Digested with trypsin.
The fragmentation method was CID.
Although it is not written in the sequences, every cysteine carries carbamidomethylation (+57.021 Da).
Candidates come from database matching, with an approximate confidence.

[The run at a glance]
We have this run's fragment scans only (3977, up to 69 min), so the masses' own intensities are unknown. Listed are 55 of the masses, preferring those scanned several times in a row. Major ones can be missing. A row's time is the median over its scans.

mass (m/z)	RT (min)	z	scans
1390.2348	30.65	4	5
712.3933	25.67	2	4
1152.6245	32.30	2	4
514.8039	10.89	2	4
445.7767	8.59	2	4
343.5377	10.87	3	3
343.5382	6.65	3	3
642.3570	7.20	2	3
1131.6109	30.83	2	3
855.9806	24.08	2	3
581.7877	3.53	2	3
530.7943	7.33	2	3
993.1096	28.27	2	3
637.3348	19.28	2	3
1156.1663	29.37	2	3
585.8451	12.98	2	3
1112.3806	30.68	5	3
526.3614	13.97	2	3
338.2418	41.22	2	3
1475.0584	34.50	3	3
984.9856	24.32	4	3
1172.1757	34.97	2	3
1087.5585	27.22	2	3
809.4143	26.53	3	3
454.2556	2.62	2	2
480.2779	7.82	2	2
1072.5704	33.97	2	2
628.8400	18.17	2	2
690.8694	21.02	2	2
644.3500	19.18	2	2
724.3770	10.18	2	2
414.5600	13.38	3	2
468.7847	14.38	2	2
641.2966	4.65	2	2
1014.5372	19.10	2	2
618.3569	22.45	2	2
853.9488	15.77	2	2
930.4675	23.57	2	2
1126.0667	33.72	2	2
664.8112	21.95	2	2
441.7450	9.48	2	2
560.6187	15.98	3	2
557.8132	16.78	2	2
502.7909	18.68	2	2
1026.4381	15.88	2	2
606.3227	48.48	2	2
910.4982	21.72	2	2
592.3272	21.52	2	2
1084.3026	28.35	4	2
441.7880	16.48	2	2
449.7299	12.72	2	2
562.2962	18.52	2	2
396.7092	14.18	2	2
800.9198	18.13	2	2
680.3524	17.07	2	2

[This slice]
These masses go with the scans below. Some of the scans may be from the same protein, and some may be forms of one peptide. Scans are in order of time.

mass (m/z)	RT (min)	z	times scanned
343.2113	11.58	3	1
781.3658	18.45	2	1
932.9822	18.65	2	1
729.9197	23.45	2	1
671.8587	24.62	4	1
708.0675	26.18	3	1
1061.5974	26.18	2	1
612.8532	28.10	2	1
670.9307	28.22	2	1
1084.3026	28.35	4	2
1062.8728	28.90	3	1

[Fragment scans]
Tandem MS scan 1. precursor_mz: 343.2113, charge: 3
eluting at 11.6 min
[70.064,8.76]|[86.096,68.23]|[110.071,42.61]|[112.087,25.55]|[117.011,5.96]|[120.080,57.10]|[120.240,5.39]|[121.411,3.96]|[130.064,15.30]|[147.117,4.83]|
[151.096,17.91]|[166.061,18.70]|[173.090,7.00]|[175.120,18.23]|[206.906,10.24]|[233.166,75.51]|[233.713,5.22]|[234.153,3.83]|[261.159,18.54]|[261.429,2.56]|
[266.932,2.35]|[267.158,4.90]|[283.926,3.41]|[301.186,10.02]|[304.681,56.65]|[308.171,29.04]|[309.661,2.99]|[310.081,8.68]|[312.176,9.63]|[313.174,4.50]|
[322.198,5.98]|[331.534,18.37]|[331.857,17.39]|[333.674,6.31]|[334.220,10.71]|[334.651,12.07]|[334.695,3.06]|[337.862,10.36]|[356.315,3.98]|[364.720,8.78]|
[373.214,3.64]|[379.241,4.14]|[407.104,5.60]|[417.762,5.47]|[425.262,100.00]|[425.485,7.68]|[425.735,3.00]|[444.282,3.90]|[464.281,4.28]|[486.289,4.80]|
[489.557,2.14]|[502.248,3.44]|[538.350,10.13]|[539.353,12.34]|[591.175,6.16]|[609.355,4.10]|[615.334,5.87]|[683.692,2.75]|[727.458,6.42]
Ions assigned: 173.090 -> b2 +TA, 301.186 -> b3 +K, 151.096 -> b3^2+, 727.458 -> b7, 234.153 -> b5-H2O^2+, 70.064 -> immonium P, 86.096 -> immonium L/I
Proposed peptide: TAKLAKNPGK
P(correct): 0.45
Other candidates: other 0.55

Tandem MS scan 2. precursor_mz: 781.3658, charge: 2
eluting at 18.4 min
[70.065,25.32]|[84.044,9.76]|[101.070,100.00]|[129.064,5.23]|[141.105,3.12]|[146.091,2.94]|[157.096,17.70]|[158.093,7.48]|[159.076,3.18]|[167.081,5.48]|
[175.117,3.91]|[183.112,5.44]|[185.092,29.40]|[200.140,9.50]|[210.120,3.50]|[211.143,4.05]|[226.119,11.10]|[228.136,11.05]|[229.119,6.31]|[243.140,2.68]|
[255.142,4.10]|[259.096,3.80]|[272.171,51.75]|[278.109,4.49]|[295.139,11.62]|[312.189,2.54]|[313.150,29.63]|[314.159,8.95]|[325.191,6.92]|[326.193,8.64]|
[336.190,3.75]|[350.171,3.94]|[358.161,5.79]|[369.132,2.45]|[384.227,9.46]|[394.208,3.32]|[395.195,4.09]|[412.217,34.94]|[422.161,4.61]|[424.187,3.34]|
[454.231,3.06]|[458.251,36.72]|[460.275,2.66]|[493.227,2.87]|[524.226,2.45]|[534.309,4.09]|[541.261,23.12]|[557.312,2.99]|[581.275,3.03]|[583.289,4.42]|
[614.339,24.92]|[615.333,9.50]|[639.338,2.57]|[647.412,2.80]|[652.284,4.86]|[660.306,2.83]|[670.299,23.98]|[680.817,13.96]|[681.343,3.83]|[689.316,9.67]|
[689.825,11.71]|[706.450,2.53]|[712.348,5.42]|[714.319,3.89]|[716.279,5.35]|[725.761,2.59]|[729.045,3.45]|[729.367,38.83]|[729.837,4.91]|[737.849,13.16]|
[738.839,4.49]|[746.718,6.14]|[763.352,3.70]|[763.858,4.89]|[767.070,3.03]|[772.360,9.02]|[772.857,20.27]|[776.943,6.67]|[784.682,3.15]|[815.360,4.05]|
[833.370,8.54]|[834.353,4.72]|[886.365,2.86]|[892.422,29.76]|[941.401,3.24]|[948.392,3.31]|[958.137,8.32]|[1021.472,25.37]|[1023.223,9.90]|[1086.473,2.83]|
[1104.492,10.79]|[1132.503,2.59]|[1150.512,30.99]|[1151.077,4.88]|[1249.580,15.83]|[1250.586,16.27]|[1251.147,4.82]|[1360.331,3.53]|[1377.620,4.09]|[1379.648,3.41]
Ions assigned: 175.117 -> y1 +R, 272.171 -> y2 +P, 458.251 -> y3 +W, 557.312 -> y4 +V, 614.339 -> y5 +G, 729.367 -> y6 +N[Deamidated], 892.422 -> y7 +Y, 1021.472 -> y8 +E, 1150.512 -> y9 +E, 1249.580 -> y10 +V, 689.316 -> y11^2+ +Q, 737.849 -> y12^2+ +P, 185.092 -> b2 +SP, 313.150 -> b3 +Q, 412.217 -> b4 +V, 541.261 -> b5 +E, 670.299 -> b6 +E, 833.370 -> b7 +Y, 948.392 -> b8 +N[Deamidated], 1104.492 -> b10 +GV, 158.093 -> y1-NH3, 255.142 -> y2-NH3, 712.348 -> y6-NH3, 1132.503 -> y9-H2O, 680.817 -> y11-NH3^2+, 167.081 -> b2-H2O, 295.139 -> b3-H2O, 394.208 -> b4-H2O, 395.195 -> b4-NH3, 652.284 -> b6-H2O, 815.360 -> b7-H2O, 1086.473 -> b10-H2O, 157.096 -> a2, 772.360 -> p-H2O^2+, 772.857 -> p-NH3^2+, 200.140 -> int. QV-CO, 226.119 -> int. PQ, 228.136 -> int. QV, 229.119 -> int. VE, 358.161 -> int. VEE, 454.231 -> int. PQVE, 70.065 -> immonium P, 84.044 -> immonium E-H2O, 101.070 -> immonium Q, 1250.586 -> y10 13C
Proposed peptide: SPQVEEYN[Deamidated]GVWPR
P(correct): 0.99
Other candidates: none

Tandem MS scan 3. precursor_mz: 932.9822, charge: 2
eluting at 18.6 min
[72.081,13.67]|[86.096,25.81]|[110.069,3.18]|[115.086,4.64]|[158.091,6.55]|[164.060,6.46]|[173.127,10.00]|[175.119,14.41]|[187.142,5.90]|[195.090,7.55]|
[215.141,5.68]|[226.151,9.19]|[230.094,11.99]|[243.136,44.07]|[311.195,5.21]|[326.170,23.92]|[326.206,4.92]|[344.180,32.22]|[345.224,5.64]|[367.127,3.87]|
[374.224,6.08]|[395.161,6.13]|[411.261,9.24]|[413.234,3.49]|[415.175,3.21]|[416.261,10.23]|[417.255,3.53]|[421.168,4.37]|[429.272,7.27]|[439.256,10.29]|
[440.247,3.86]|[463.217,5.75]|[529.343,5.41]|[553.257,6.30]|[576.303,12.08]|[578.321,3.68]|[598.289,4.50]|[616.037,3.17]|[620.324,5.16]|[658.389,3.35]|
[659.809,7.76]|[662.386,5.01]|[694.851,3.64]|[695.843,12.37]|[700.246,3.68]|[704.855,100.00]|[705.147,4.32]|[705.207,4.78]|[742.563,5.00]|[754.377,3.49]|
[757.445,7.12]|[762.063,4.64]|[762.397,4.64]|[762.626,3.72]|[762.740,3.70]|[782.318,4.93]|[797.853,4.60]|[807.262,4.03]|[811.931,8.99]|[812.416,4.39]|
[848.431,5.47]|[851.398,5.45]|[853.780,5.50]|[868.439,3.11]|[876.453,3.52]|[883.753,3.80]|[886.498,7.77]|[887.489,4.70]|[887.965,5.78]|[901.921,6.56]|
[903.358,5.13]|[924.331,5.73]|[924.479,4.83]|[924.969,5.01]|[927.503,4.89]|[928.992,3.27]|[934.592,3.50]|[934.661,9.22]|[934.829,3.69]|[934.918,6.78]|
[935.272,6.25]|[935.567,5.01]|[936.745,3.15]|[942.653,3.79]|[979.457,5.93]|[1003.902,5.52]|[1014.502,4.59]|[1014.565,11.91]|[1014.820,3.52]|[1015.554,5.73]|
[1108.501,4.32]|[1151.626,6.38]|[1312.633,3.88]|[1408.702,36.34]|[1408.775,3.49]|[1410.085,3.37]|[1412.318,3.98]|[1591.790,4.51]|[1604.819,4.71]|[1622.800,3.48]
Ions assigned: 175.119 -> y1 +R, 345.224 -> y3 +AV, 416.261 -> y4 +A, 529.343 -> y5 +L, 658.389 -> y6 +E, 757.445 -> y7 +V, 886.498 -> y8 +E, 1014.565 -> y9 +Q, 1151.626 -> y10 +H, 576.303 -> y10^2+, 1408.702 -> y12 +PC, 704.855 -> y12^2+, 1622.800 -> y14 +TL, 811.931 -> y14^2+, 876.453 -> y15^2+ +E, 243.136 -> b2 +IE, 344.180 -> b3 +T, 851.398 -> b7, 979.457 -> b8 +Q, 1108.501 -> b9 +E, 1591.790 -> b14, 158.091 -> y1-NH3, 695.843 -> y12-H2O^2+, 1604.819 -> y14-H2O, 326.170 -> b3-H2O, 439.256 -> b4-H2O, 659.809 -> b11-H2O^2+, 215.141 -> a2, 924.479 -> p-NH3^2+, 72.081 -> immonium V, 86.096 -> immonium L/I, 110.069 -> immonium H
Proposed peptide: IETLPCHQEVELAAVR
P(correct): 0.99
Other candidates: none

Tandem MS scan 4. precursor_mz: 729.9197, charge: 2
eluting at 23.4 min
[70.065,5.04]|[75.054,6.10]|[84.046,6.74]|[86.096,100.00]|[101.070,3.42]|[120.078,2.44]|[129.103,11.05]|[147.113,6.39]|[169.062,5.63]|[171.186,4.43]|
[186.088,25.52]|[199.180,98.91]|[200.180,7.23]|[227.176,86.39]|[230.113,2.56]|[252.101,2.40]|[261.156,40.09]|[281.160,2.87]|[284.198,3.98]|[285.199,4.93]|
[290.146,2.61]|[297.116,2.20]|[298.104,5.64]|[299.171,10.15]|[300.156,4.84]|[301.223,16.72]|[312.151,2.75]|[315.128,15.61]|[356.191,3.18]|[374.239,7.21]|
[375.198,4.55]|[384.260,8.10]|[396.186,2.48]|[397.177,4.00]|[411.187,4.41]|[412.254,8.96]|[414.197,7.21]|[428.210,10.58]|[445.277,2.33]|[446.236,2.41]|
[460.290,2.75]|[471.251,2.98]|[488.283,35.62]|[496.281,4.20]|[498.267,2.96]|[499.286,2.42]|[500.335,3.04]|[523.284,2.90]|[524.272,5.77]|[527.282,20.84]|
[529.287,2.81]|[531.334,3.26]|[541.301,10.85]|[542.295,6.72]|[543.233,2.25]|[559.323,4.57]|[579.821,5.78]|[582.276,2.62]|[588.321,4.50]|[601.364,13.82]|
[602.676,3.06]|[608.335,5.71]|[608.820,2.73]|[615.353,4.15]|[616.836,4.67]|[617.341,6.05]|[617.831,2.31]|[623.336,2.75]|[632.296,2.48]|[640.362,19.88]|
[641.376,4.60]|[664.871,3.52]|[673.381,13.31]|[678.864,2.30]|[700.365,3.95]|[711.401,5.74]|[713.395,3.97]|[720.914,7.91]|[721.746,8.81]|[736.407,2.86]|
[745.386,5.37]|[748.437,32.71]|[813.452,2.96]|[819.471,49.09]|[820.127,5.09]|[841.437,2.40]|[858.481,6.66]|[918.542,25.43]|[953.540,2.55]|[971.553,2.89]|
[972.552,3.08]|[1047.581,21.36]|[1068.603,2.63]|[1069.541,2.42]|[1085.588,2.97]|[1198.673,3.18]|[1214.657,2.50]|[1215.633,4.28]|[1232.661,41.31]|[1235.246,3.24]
Ions assigned: 147.113 -> y1 +K, 261.156 -> y2 +N, 374.239 -> y3 +I, 488.283 -> y4 +N, 601.364 -> y5 +I, 748.437 -> y6 +F, 819.471 -> y7 +A, 918.542 -> y8 +V, 1047.581 -> y9 +E, 588.321 -> y10^2+ +Q, 1232.661 -> y11 +G, 616.836 -> y11^2+, 673.381 -> y12^2+ +L, 227.176 -> b2 +IL, 284.198 -> b3 +G, 412.254 -> b4 +Q, 541.301 -> b5 +E, 640.362 -> b6 +V, 711.401 -> b7 +A, 858.481 -> b8 +F, 971.553 -> b9 +I, 1085.588 -> b10 +N, 1198.673 -> b11 +I, 129.103 -> y1-H2O, 471.251 -> y4-NH3, 579.821 -> y10-NH3^2+, 1214.657 -> y11-H2O, 1215.633 -> y11-NH3, 664.871 -> y12-NH3^2+, 523.284 -> b5-H2O, 524.272 -> b5-NH3, 623.336 -> b6-NH3, 841.437 -> b8-NH3, 953.540 -> b9-H2O, 199.180 -> a2, 384.260 -> a4, 720.914 -> p-H2O^2+, 186.088 -> int. GQ, 297.116 -> int. GQE-H2O, 299.171 -> int. LGQ, 300.156 -> int. EVA, 315.128 -> int. GQE, 414.197 -> int. GQEV, 428.210 -> int. LGQE, 446.236 -> int. AFIN, 84.046 -> immonium E-H2O, 86.096 -> immonium L/I, 101.070 -> immonium Q, 617.341 -> y11^2+ 13C, 972.552 -> b9 13C
Proposed peptide: ILGQEVAFININK
P(correct): 0.99
Other candidates: none

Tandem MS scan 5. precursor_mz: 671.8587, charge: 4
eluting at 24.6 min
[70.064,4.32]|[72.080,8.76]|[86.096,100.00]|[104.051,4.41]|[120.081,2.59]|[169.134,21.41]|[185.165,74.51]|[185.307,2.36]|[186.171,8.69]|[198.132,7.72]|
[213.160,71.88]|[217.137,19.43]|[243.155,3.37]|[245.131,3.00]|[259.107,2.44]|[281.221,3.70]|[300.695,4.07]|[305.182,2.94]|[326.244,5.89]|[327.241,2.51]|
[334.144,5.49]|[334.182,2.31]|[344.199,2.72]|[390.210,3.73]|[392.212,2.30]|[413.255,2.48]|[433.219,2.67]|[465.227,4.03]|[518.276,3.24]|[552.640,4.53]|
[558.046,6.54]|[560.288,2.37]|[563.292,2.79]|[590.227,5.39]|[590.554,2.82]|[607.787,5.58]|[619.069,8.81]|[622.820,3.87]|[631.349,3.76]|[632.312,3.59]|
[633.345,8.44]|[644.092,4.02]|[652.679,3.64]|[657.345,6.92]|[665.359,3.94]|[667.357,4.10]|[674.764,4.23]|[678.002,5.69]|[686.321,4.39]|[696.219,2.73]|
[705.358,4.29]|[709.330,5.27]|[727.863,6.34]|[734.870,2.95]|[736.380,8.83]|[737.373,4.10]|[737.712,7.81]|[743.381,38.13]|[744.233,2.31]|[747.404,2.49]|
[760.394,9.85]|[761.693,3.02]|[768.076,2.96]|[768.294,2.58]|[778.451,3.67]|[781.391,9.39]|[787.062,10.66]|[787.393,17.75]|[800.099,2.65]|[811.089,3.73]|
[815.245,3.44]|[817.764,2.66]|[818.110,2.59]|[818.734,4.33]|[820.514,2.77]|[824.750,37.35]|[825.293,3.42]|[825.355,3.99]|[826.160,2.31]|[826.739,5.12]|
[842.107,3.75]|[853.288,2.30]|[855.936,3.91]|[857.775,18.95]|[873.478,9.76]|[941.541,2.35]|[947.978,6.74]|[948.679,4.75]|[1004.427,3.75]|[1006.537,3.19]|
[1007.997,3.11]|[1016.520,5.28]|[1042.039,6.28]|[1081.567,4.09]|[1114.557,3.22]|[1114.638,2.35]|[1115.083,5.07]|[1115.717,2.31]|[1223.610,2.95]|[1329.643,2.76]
Ions assigned: 390.210 -> y4, 518.276 -> y5 +Q, 631.349 -> y6 +I, 760.394 -> y7 +E, 873.478 -> y8 +L, 1114.638 -> y10 +IQ, 560.288 -> y15^3+, 947.978 -> y17^2+ +TD, 632.312 -> y17^3+, 1016.520 -> y18^2+ +H, 678.002 -> y18^3+, 1114.557 -> y20^2+ +PV, 743.381 -> y20^3+, 787.062 -> y21^3+ +M, 824.750 -> y22^3+ +L, 857.775 -> y23^3+ +V, 213.160 -> b2 +IV, 326.244 -> b3 +L, 1006.537 -> b9, 607.787 -> b11^2+ +AD[Cation:Na], 1007.997 -> y18-NH3^2+, 185.165 -> a2, 667.357 -> p-H2O^4+, 217.137 -> int. LM-CO, 245.131 -> int. LM, 344.199 -> int. VLM, 465.227 -> int. MPVH, 70.064 -> immonium P, 72.080 -> immonium V, 86.096 -> immonium L/I, 104.051 -> immonium M, 787.393 -> y21^3+ 13C
Proposed peptide: IVLMPVHTDADIDKIQLEIQAGSR and a sodium ion in place of a proton (+21.982 Da), position not fixed by the fragments
P(correct): 0.90
Other candidates: none

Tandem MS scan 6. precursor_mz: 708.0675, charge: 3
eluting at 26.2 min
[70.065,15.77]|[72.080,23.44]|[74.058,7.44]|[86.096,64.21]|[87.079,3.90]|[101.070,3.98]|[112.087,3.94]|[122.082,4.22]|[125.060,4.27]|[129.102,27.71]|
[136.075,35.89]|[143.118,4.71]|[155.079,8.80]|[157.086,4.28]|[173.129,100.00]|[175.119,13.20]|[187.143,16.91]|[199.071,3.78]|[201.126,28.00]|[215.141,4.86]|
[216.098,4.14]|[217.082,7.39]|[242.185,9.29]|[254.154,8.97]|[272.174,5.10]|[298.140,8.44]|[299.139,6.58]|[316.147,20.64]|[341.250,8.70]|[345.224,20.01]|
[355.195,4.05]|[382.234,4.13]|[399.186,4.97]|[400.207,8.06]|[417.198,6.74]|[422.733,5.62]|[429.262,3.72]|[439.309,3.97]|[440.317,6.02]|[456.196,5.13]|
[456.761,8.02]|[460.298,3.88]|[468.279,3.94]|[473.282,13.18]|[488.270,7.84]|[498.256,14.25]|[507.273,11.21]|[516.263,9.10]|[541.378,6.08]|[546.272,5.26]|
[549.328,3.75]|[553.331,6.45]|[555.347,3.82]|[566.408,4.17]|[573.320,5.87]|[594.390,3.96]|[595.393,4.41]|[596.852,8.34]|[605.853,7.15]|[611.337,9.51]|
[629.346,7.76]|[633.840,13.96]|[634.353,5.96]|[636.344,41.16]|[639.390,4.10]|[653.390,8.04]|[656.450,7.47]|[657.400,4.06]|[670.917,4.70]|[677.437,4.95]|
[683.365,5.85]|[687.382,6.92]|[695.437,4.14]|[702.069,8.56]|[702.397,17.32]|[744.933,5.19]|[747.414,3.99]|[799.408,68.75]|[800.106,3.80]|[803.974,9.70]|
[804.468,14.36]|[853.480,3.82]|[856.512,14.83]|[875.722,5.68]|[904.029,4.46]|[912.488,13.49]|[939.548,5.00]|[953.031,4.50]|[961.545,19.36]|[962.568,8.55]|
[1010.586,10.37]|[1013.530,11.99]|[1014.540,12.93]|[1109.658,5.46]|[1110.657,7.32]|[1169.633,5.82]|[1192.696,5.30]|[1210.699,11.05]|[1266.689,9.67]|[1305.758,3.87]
Ions assigned: 175.119 -> y1 +R, 345.224 -> y3 +GL, 473.282 -> y4 +Q, 636.344 -> y5 +Y, 799.408 -> y6 +Y, 400.207 -> y6^2+, 912.488 -> y7 +L, 1013.530 -> y8 +T, 507.273 -> y8^2+, 1169.633 -> y10 +GV, 1266.689 -> y11 +P, 633.840 -> y11^2+, 747.414 -> y13^2+ +KV, 803.974 -> y14^2+ +I, 904.029 -> y16^2+ +TV, 961.545 -> y17^2+ +D, 201.126 -> b2 +SI, 316.147 -> b3 +D, 417.198 -> b4 +T, 516.263 -> b5 +V, 629.346 -> b6 +I, 856.512 -> b8 +KV, 1010.586 -> b10 +PG, 1109.658 -> b11 +V, 1210.699 -> b12 +T, 605.853 -> b12^2+, 953.031 -> y17-NH3^2+, 298.140 -> b3-H2O, 399.186 -> b4-H2O, 498.256 -> b5-H2O, 611.337 -> b6-H2O, 468.279 -> b9-H2O^2+, 1192.696 -> b12-H2O, 596.852 -> b12-H2O^2+, 1305.758 -> b13-H2O, 653.390 -> b13-H2O^2+, 173.129 -> a2, 488.270 -> a5, 702.069 -> p-H2O^3+, 702.397 -> p-NH3^3+, 155.079 -> int. PG, 187.143 -> int. TL-CO, 199.071 -> int. DT-H2O, 215.141 -> int. TL, 217.082 -> int. DT, 242.185 -> int. IK, 355.195 -> int. PGVT, 70.065 -> immonium P, 72.080 -> immonium V, 86.096 -> immonium L/I, 101.070 -> immonium Q, 112.087 -> immonium R-NH3, 136.075 -> immonium Y, 1014.540 -> y8 13C, 1110.657 -> b11 13C
Proposed peptide: SIDTVIKVPGVTLYYQGLR
P(correct): 0.99
Other candidates: none

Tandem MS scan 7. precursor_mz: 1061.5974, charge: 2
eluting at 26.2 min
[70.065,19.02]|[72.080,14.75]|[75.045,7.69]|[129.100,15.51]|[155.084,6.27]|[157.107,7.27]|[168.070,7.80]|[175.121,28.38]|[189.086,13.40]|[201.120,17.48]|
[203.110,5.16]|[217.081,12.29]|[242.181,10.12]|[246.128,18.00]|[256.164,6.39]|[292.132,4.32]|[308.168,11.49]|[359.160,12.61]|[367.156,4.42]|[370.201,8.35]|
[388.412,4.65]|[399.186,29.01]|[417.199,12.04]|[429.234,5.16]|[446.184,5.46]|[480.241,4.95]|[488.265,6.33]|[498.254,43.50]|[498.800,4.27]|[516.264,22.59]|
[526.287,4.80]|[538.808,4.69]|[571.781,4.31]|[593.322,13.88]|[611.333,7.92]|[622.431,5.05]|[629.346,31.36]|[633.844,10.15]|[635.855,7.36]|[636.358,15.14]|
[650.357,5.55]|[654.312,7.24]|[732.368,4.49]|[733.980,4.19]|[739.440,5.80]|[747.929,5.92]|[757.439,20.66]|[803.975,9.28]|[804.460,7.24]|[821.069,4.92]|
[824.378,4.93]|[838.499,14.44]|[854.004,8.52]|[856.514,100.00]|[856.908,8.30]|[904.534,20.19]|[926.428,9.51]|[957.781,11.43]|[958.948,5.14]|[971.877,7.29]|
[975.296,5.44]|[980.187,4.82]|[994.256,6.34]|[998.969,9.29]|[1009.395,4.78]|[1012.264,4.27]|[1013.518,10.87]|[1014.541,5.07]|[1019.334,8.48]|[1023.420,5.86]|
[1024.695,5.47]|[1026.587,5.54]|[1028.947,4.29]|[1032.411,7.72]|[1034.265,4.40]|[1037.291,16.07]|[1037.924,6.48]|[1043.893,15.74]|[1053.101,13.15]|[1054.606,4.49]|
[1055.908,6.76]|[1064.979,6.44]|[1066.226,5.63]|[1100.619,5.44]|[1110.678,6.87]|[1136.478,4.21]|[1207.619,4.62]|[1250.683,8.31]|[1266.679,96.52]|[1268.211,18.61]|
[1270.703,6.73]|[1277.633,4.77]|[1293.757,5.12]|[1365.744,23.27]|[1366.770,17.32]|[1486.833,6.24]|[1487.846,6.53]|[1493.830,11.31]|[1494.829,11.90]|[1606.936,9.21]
The same neutral mass as scan 6, at another charge and at about the same time. Recurring here: that scan's b5, b6, b8, y1, y5, y11, y11^2+ and y14^2+.
Ions assigned: 175.121 -> y1 +R, 636.358 -> y5, 1266.679 -> y11, 633.844 -> y11^2+, 1365.744 -> y12 +V, 1493.830 -> y13 +K, 1606.936 -> y14 +I, 803.975 -> y14^2+, 201.120 -> b2 +SI, 417.199 -> b4 +DT, 516.264 -> b5 +V, 629.346 -> b6 +I, 757.439 -> b7 +K, 856.514 -> b8 +V, 1486.833 -> b14, 157.107 -> y1-H2O, 399.186 -> b4-H2O, 498.254 -> b5-H2O, 611.333 -> b6-H2O, 739.440 -> b7-H2O, 838.499 -> b8-H2O, 1053.101 -> p-NH3^2+, 189.086 -> int. DT-CO, 217.081 -> int. DT, 429.234 -> int. IDTV, 70.065 -> immonium P, 72.080 -> immonium V, 1487.846 -> b14 13C, 1494.829 -> y13 13C
Proposed peptide: SIDTVIKVPGVTLYYQGLR
P(correct): 0.90
Other candidates: none

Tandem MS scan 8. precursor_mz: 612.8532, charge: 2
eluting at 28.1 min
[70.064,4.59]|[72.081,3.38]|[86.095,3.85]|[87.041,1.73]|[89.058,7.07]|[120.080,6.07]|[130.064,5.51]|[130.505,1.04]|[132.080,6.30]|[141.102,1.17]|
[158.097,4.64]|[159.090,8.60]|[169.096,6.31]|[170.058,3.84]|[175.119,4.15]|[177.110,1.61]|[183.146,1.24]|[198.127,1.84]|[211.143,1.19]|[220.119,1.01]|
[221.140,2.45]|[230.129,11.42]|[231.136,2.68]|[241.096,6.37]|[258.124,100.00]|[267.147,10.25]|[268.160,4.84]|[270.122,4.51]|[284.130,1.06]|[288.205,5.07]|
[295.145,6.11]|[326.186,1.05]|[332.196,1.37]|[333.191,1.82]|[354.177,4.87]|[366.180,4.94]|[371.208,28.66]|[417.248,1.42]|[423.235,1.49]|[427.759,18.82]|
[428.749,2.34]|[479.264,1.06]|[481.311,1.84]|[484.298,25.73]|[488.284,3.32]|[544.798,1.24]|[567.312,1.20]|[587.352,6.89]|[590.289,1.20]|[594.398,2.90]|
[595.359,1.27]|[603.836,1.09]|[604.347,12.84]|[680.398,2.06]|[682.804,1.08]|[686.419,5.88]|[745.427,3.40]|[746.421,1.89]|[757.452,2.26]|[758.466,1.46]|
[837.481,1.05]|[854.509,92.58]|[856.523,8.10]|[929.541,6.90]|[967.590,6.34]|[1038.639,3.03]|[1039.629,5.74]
Ions assigned: 175.119 -> y1 +R, 288.205 -> y2 +L, 417.248 -> y3 +E, 488.284 -> y4 +A, 587.352 -> y5 +V, 686.419 -> y6 +V, 757.452 -> y7 +A, 854.509 -> y8 +P, 427.759 -> y8^2+, 967.590 -> y9 +L, 484.298 -> y9^2+, 1038.639 -> y10 +A, 258.124 -> b2 +WA, 371.208 -> b3 +L, 837.481 -> y8-NH3, 230.129 -> a2, 604.347 -> p-NH3^2+, 141.102 -> int. PA-CO, 169.096 -> int. PA, 211.143 -> int. LP, 567.312 -> int. PAVVAE, 70.064 -> immonium P, 72.081 -> immonium V, 86.095 -> immonium L/I, 159.090 -> immonium W
Proposed peptide: WALPAVVAELR
P(correct): 0.90
Other candidates: none

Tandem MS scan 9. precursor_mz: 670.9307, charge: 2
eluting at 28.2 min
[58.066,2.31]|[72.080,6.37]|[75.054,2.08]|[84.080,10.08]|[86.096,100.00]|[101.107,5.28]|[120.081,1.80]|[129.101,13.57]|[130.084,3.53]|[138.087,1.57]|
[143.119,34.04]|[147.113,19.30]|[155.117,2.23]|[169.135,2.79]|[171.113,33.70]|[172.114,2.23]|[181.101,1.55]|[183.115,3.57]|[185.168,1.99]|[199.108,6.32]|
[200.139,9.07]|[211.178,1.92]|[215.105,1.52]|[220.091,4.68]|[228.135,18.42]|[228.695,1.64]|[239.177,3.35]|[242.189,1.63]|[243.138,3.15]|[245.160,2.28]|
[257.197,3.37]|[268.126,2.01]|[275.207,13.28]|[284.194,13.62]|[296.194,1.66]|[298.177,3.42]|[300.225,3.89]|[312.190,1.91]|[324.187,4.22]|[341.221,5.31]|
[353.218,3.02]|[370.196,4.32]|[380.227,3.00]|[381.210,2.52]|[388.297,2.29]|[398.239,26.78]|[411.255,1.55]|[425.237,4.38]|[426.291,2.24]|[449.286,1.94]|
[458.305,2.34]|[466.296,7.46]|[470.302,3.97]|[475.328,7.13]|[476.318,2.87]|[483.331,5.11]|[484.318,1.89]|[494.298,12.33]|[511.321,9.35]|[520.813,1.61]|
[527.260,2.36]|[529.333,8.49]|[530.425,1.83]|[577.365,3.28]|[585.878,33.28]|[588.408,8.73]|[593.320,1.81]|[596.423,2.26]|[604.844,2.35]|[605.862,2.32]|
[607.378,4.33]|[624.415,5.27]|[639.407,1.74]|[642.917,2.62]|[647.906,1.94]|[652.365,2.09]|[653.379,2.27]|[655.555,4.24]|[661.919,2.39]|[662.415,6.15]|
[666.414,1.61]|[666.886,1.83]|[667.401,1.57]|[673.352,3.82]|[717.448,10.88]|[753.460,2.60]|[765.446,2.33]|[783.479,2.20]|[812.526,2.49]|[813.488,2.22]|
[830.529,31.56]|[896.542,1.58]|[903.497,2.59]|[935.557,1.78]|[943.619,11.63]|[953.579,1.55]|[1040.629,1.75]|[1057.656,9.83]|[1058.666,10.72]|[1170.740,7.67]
Ions assigned: 147.113 -> y1 +K, 275.207 -> y2 +K, 388.297 -> y3 +L, 475.328 -> y4 +S, 588.408 -> y5 +L, 717.448 -> y6 +E, 830.529 -> y7 +L, 943.619 -> y8 +I, 1057.656 -> y9 +N, 529.333 -> y9^2+, 1170.740 -> y10 +L, 585.878 -> y10^2+, 171.113 -> b2 +GI, 284.194 -> b3 +L, 398.239 -> b4 +N, 511.321 -> b5 +I, 624.415 -> b6 +L, 753.460 -> b7 +E, 953.579 -> b9 +LS, 129.101 -> y1-H2O, 130.084 -> y1-NH3, 257.197 -> y2-H2O, 458.305 -> y4-NH3, 812.526 -> y7-H2O, 1040.629 -> y9-NH3, 520.813 -> y9-NH3^2+, 577.365 -> y10-NH3^2+, 380.227 -> b4-H2O, 381.210 -> b4-NH3, 494.298 -> b5-NH3, 607.378 -> b6-NH3, 935.557 -> b9-H2O, 143.119 -> a2, 483.331 -> a5, 661.919 -> p-H2O^2+, 662.415 -> p-NH3^2+, 200.139 -> int. LN-CO, 228.135 -> int. LN, 84.080 -> immonium K-NH3, 86.096 -> immonium L/I, 101.107 -> immonium K, 172.114 -> b2 13C, 1058.666 -> y9 13C
Proposed peptide: GILNILELSLKK
P(correct): 0.99
Other candidates: none

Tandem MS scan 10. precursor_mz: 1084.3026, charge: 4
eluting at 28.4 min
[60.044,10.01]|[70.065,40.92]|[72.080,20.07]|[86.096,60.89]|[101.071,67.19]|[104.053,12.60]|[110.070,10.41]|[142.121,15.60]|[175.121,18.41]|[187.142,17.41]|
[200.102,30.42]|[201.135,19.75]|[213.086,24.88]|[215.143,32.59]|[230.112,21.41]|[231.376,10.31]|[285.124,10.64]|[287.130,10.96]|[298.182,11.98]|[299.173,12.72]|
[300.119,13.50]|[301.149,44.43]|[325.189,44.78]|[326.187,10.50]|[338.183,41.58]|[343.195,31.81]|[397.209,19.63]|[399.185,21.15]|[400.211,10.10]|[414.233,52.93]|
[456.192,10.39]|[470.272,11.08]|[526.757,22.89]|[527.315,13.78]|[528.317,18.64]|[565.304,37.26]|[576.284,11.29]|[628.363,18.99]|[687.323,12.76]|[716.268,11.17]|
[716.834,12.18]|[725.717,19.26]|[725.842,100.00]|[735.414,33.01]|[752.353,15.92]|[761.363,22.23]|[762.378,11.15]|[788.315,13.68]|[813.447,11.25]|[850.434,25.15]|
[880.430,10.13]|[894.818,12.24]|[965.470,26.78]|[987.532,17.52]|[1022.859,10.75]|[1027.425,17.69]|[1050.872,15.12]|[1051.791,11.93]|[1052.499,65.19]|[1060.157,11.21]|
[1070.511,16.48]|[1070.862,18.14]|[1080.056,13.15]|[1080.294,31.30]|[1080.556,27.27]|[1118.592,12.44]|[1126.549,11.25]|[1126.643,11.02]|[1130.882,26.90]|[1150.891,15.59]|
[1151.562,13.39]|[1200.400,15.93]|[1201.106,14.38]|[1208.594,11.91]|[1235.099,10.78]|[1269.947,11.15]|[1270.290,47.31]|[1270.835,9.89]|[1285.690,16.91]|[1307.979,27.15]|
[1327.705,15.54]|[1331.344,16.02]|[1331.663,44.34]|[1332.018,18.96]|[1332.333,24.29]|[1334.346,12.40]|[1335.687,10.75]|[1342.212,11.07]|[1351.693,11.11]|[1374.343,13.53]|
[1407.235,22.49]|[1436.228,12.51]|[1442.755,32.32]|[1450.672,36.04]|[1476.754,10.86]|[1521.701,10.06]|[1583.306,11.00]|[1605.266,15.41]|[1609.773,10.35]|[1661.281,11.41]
Ions assigned: 175.121 -> y1 +R, 338.183 -> y2 +Y, 565.304 -> y4 +NI, 735.414 -> y6 +GL, 850.434 -> y7 +D, 965.470 -> y8 +D, 1052.499 -> y9 +S, 526.757 -> y9^2+, 1151.562 -> y10 +V, 576.284 -> y10^2+, 1450.672 -> y13 +PDS, 725.842 -> y13^2+, 1521.701 -> y14 +A, 761.363 -> y14^2+, 1661.281 -> y30^2+, 1269.947 -> y35^3+, 1331.344 -> y37^3+ +AL, 215.143 -> b2 +LT, 343.195 -> b3 +Q, 414.233 -> b4 +A, 527.315 -> b5 +L, 628.363 -> b6 +T, 813.447 -> b8 +GQ, 1126.643 -> b11 +LSI, 894.818 -> b25^3+, 1407.235 -> b26^2+ +M, 1442.755 -> b27^2+ +A, 716.834 -> y13-H2O^2+, 752.353 -> y14-H2O^2+, 325.189 -> b3-H2O, 397.209 -> b4-NH3, 987.532 -> b18-NH3^2+, 1583.306 -> b30-H2O^2+, 187.142 -> a2, 1080.056 -> p-NH3^4+, 200.102 -> int. QA, 213.086 -> int. PD, 230.112 -> int. TQ, 299.173 -> int. GQL, 300.119 -> int. PDS, 301.149 -> int. TQA, 399.185 -> int. PDSV, 60.044 -> immonium S, 70.065 -> immonium P, 72.080 -> immonium V, 86.096 -> immonium L/I, 101.071 -> immonium Q, 104.053 -> immonium M, 110.070 -> immonium H, 1270.290 -> y35^3+ 13C
Proposed peptide: LTQALTGQLSIPIKFEYSNGHVGNLMAPDSVSDDGLNIYR
P(correct): 0.90
Other candidates: none

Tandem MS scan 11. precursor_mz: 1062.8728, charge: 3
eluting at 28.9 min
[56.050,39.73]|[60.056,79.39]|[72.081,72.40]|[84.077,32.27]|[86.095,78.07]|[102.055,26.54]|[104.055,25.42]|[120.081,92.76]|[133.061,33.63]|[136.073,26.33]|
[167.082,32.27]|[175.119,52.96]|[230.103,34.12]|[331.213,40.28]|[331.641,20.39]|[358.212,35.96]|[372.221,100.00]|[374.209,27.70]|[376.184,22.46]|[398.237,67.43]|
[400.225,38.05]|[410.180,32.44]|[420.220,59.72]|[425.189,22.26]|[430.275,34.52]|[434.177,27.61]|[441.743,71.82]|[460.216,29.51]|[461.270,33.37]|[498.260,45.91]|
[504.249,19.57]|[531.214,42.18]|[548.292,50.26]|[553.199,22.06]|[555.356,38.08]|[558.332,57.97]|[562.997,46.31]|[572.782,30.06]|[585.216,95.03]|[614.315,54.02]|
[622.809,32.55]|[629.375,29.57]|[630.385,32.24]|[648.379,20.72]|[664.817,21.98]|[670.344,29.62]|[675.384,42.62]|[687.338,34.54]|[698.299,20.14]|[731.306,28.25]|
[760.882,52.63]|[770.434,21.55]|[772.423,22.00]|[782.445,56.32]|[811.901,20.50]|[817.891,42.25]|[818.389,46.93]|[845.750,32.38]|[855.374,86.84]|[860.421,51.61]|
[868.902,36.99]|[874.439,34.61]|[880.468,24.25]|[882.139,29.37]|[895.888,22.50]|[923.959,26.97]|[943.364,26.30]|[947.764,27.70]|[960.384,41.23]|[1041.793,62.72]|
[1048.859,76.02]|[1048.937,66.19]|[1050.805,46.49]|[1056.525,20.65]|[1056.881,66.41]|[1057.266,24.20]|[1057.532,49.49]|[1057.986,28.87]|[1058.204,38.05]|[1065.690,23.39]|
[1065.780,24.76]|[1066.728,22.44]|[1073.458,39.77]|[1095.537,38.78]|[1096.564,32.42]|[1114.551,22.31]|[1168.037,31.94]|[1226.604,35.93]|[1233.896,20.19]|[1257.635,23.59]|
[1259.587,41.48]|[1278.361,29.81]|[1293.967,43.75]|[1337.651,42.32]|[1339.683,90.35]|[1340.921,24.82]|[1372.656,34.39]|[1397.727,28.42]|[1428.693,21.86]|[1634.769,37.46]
Ions assigned: 175.119 -> y1 +R, 331.213 -> y3 +GV, 430.275 -> y4 +V, 558.332 -> y5 +Q, 629.375 -> y6 +A, 880.468 -> y8 +NH, 548.292 -> y10^2+ +TN, 1226.604 -> y11 +M, 1339.683 -> y12 +L, 670.344 -> y12^2+, 1337.651 -> y23^2+, 675.384 -> b5, 772.423 -> b6 +P, 572.782 -> b9^2+ +DEQ, 1259.587 -> b10 +D, 1372.656 -> b11 +L, 1634.769 -> b13 +FD, 817.891 -> b13^2+, 874.439 -> b14^2+ +I, 923.959 -> b15^2+ +V, 1096.564 -> b18^2+ +LMT, 1056.525 -> p-H2O^3+, 1056.881 -> p-NH3^3+, 374.209 -> int. LYP, 376.184 -> int. DLF, 585.216 -> int. PDEQD, 698.299 -> int. PDEQDL, 72.081 -> immonium V, 86.095 -> immonium L/I, 102.055 -> immonium E, 104.055 -> immonium M, 120.081 -> immonium F, 136.073 -> immonium Y, 818.389 -> b13^2+ 13C
Proposed peptide: LRELYPDEQDLFDIVLMTNNHAQVGVR picked at isotope +1
P(correct): 0.90
Other candidates: none

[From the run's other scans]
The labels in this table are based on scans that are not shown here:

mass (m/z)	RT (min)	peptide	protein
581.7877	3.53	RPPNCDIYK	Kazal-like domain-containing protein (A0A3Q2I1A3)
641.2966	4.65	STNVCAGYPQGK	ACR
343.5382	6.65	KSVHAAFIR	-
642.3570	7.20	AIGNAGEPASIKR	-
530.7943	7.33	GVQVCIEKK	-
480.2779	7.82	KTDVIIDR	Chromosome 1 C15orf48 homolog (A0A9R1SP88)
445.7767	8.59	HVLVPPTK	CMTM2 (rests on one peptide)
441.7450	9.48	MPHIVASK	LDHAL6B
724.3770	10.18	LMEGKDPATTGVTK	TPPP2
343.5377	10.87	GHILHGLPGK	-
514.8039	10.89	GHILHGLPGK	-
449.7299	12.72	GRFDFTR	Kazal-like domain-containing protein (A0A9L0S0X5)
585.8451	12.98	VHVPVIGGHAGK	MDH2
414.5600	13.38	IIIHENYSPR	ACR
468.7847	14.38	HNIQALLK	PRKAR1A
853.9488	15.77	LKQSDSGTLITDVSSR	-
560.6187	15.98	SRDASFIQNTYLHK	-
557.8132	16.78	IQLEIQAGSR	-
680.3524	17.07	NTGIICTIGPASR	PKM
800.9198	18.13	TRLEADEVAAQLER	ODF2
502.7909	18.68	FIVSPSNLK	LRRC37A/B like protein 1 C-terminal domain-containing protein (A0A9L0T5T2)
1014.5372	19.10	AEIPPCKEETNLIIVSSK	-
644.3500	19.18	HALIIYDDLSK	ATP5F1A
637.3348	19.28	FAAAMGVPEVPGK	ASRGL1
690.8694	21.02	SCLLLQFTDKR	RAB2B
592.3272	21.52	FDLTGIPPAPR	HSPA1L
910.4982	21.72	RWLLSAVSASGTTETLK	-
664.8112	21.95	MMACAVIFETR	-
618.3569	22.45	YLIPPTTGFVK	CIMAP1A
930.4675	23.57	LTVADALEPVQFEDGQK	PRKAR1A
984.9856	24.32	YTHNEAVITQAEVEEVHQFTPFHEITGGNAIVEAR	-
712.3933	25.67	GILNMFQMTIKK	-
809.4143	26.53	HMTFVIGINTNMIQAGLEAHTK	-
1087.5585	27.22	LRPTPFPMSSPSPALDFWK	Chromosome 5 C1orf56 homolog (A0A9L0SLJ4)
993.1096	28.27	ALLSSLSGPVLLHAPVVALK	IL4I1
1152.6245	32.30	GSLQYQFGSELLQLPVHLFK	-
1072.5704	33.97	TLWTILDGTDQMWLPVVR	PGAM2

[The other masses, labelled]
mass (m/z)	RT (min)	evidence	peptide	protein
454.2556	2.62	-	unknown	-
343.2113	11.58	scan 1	TAKLAKNPGK (only a guess)	-
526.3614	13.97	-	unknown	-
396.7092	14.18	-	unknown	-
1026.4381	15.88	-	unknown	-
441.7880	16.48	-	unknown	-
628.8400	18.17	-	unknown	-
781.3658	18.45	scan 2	SPQVEEYN[Deamidated]GVWPR	-
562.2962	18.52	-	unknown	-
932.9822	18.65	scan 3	IETLPCHQEVELAAVR	-
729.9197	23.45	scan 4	ILGQEVAFININK	-
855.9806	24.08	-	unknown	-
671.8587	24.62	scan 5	IVLMPVHTDADIDKIQLEIQAGSR with a sodium ion in place of a proton (+21.982 Da); the site is not settled	-
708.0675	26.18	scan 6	SIDTVIKVPGVTLYYQGLR	-
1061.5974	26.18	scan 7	SIDTVIKVPGVTLYYQGLR	-
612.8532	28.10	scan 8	WALPAVVAELR	-
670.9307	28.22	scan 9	GILNILELSLKK	-
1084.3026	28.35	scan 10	LTQALTGQLSIPIKFEYSNGHVGNLMAPDSVSDDGLNIYR	-
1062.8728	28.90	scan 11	LRELYPDEQDLFDIVLMTNNHAQVGVR picked at isotope +1	NT5C1B
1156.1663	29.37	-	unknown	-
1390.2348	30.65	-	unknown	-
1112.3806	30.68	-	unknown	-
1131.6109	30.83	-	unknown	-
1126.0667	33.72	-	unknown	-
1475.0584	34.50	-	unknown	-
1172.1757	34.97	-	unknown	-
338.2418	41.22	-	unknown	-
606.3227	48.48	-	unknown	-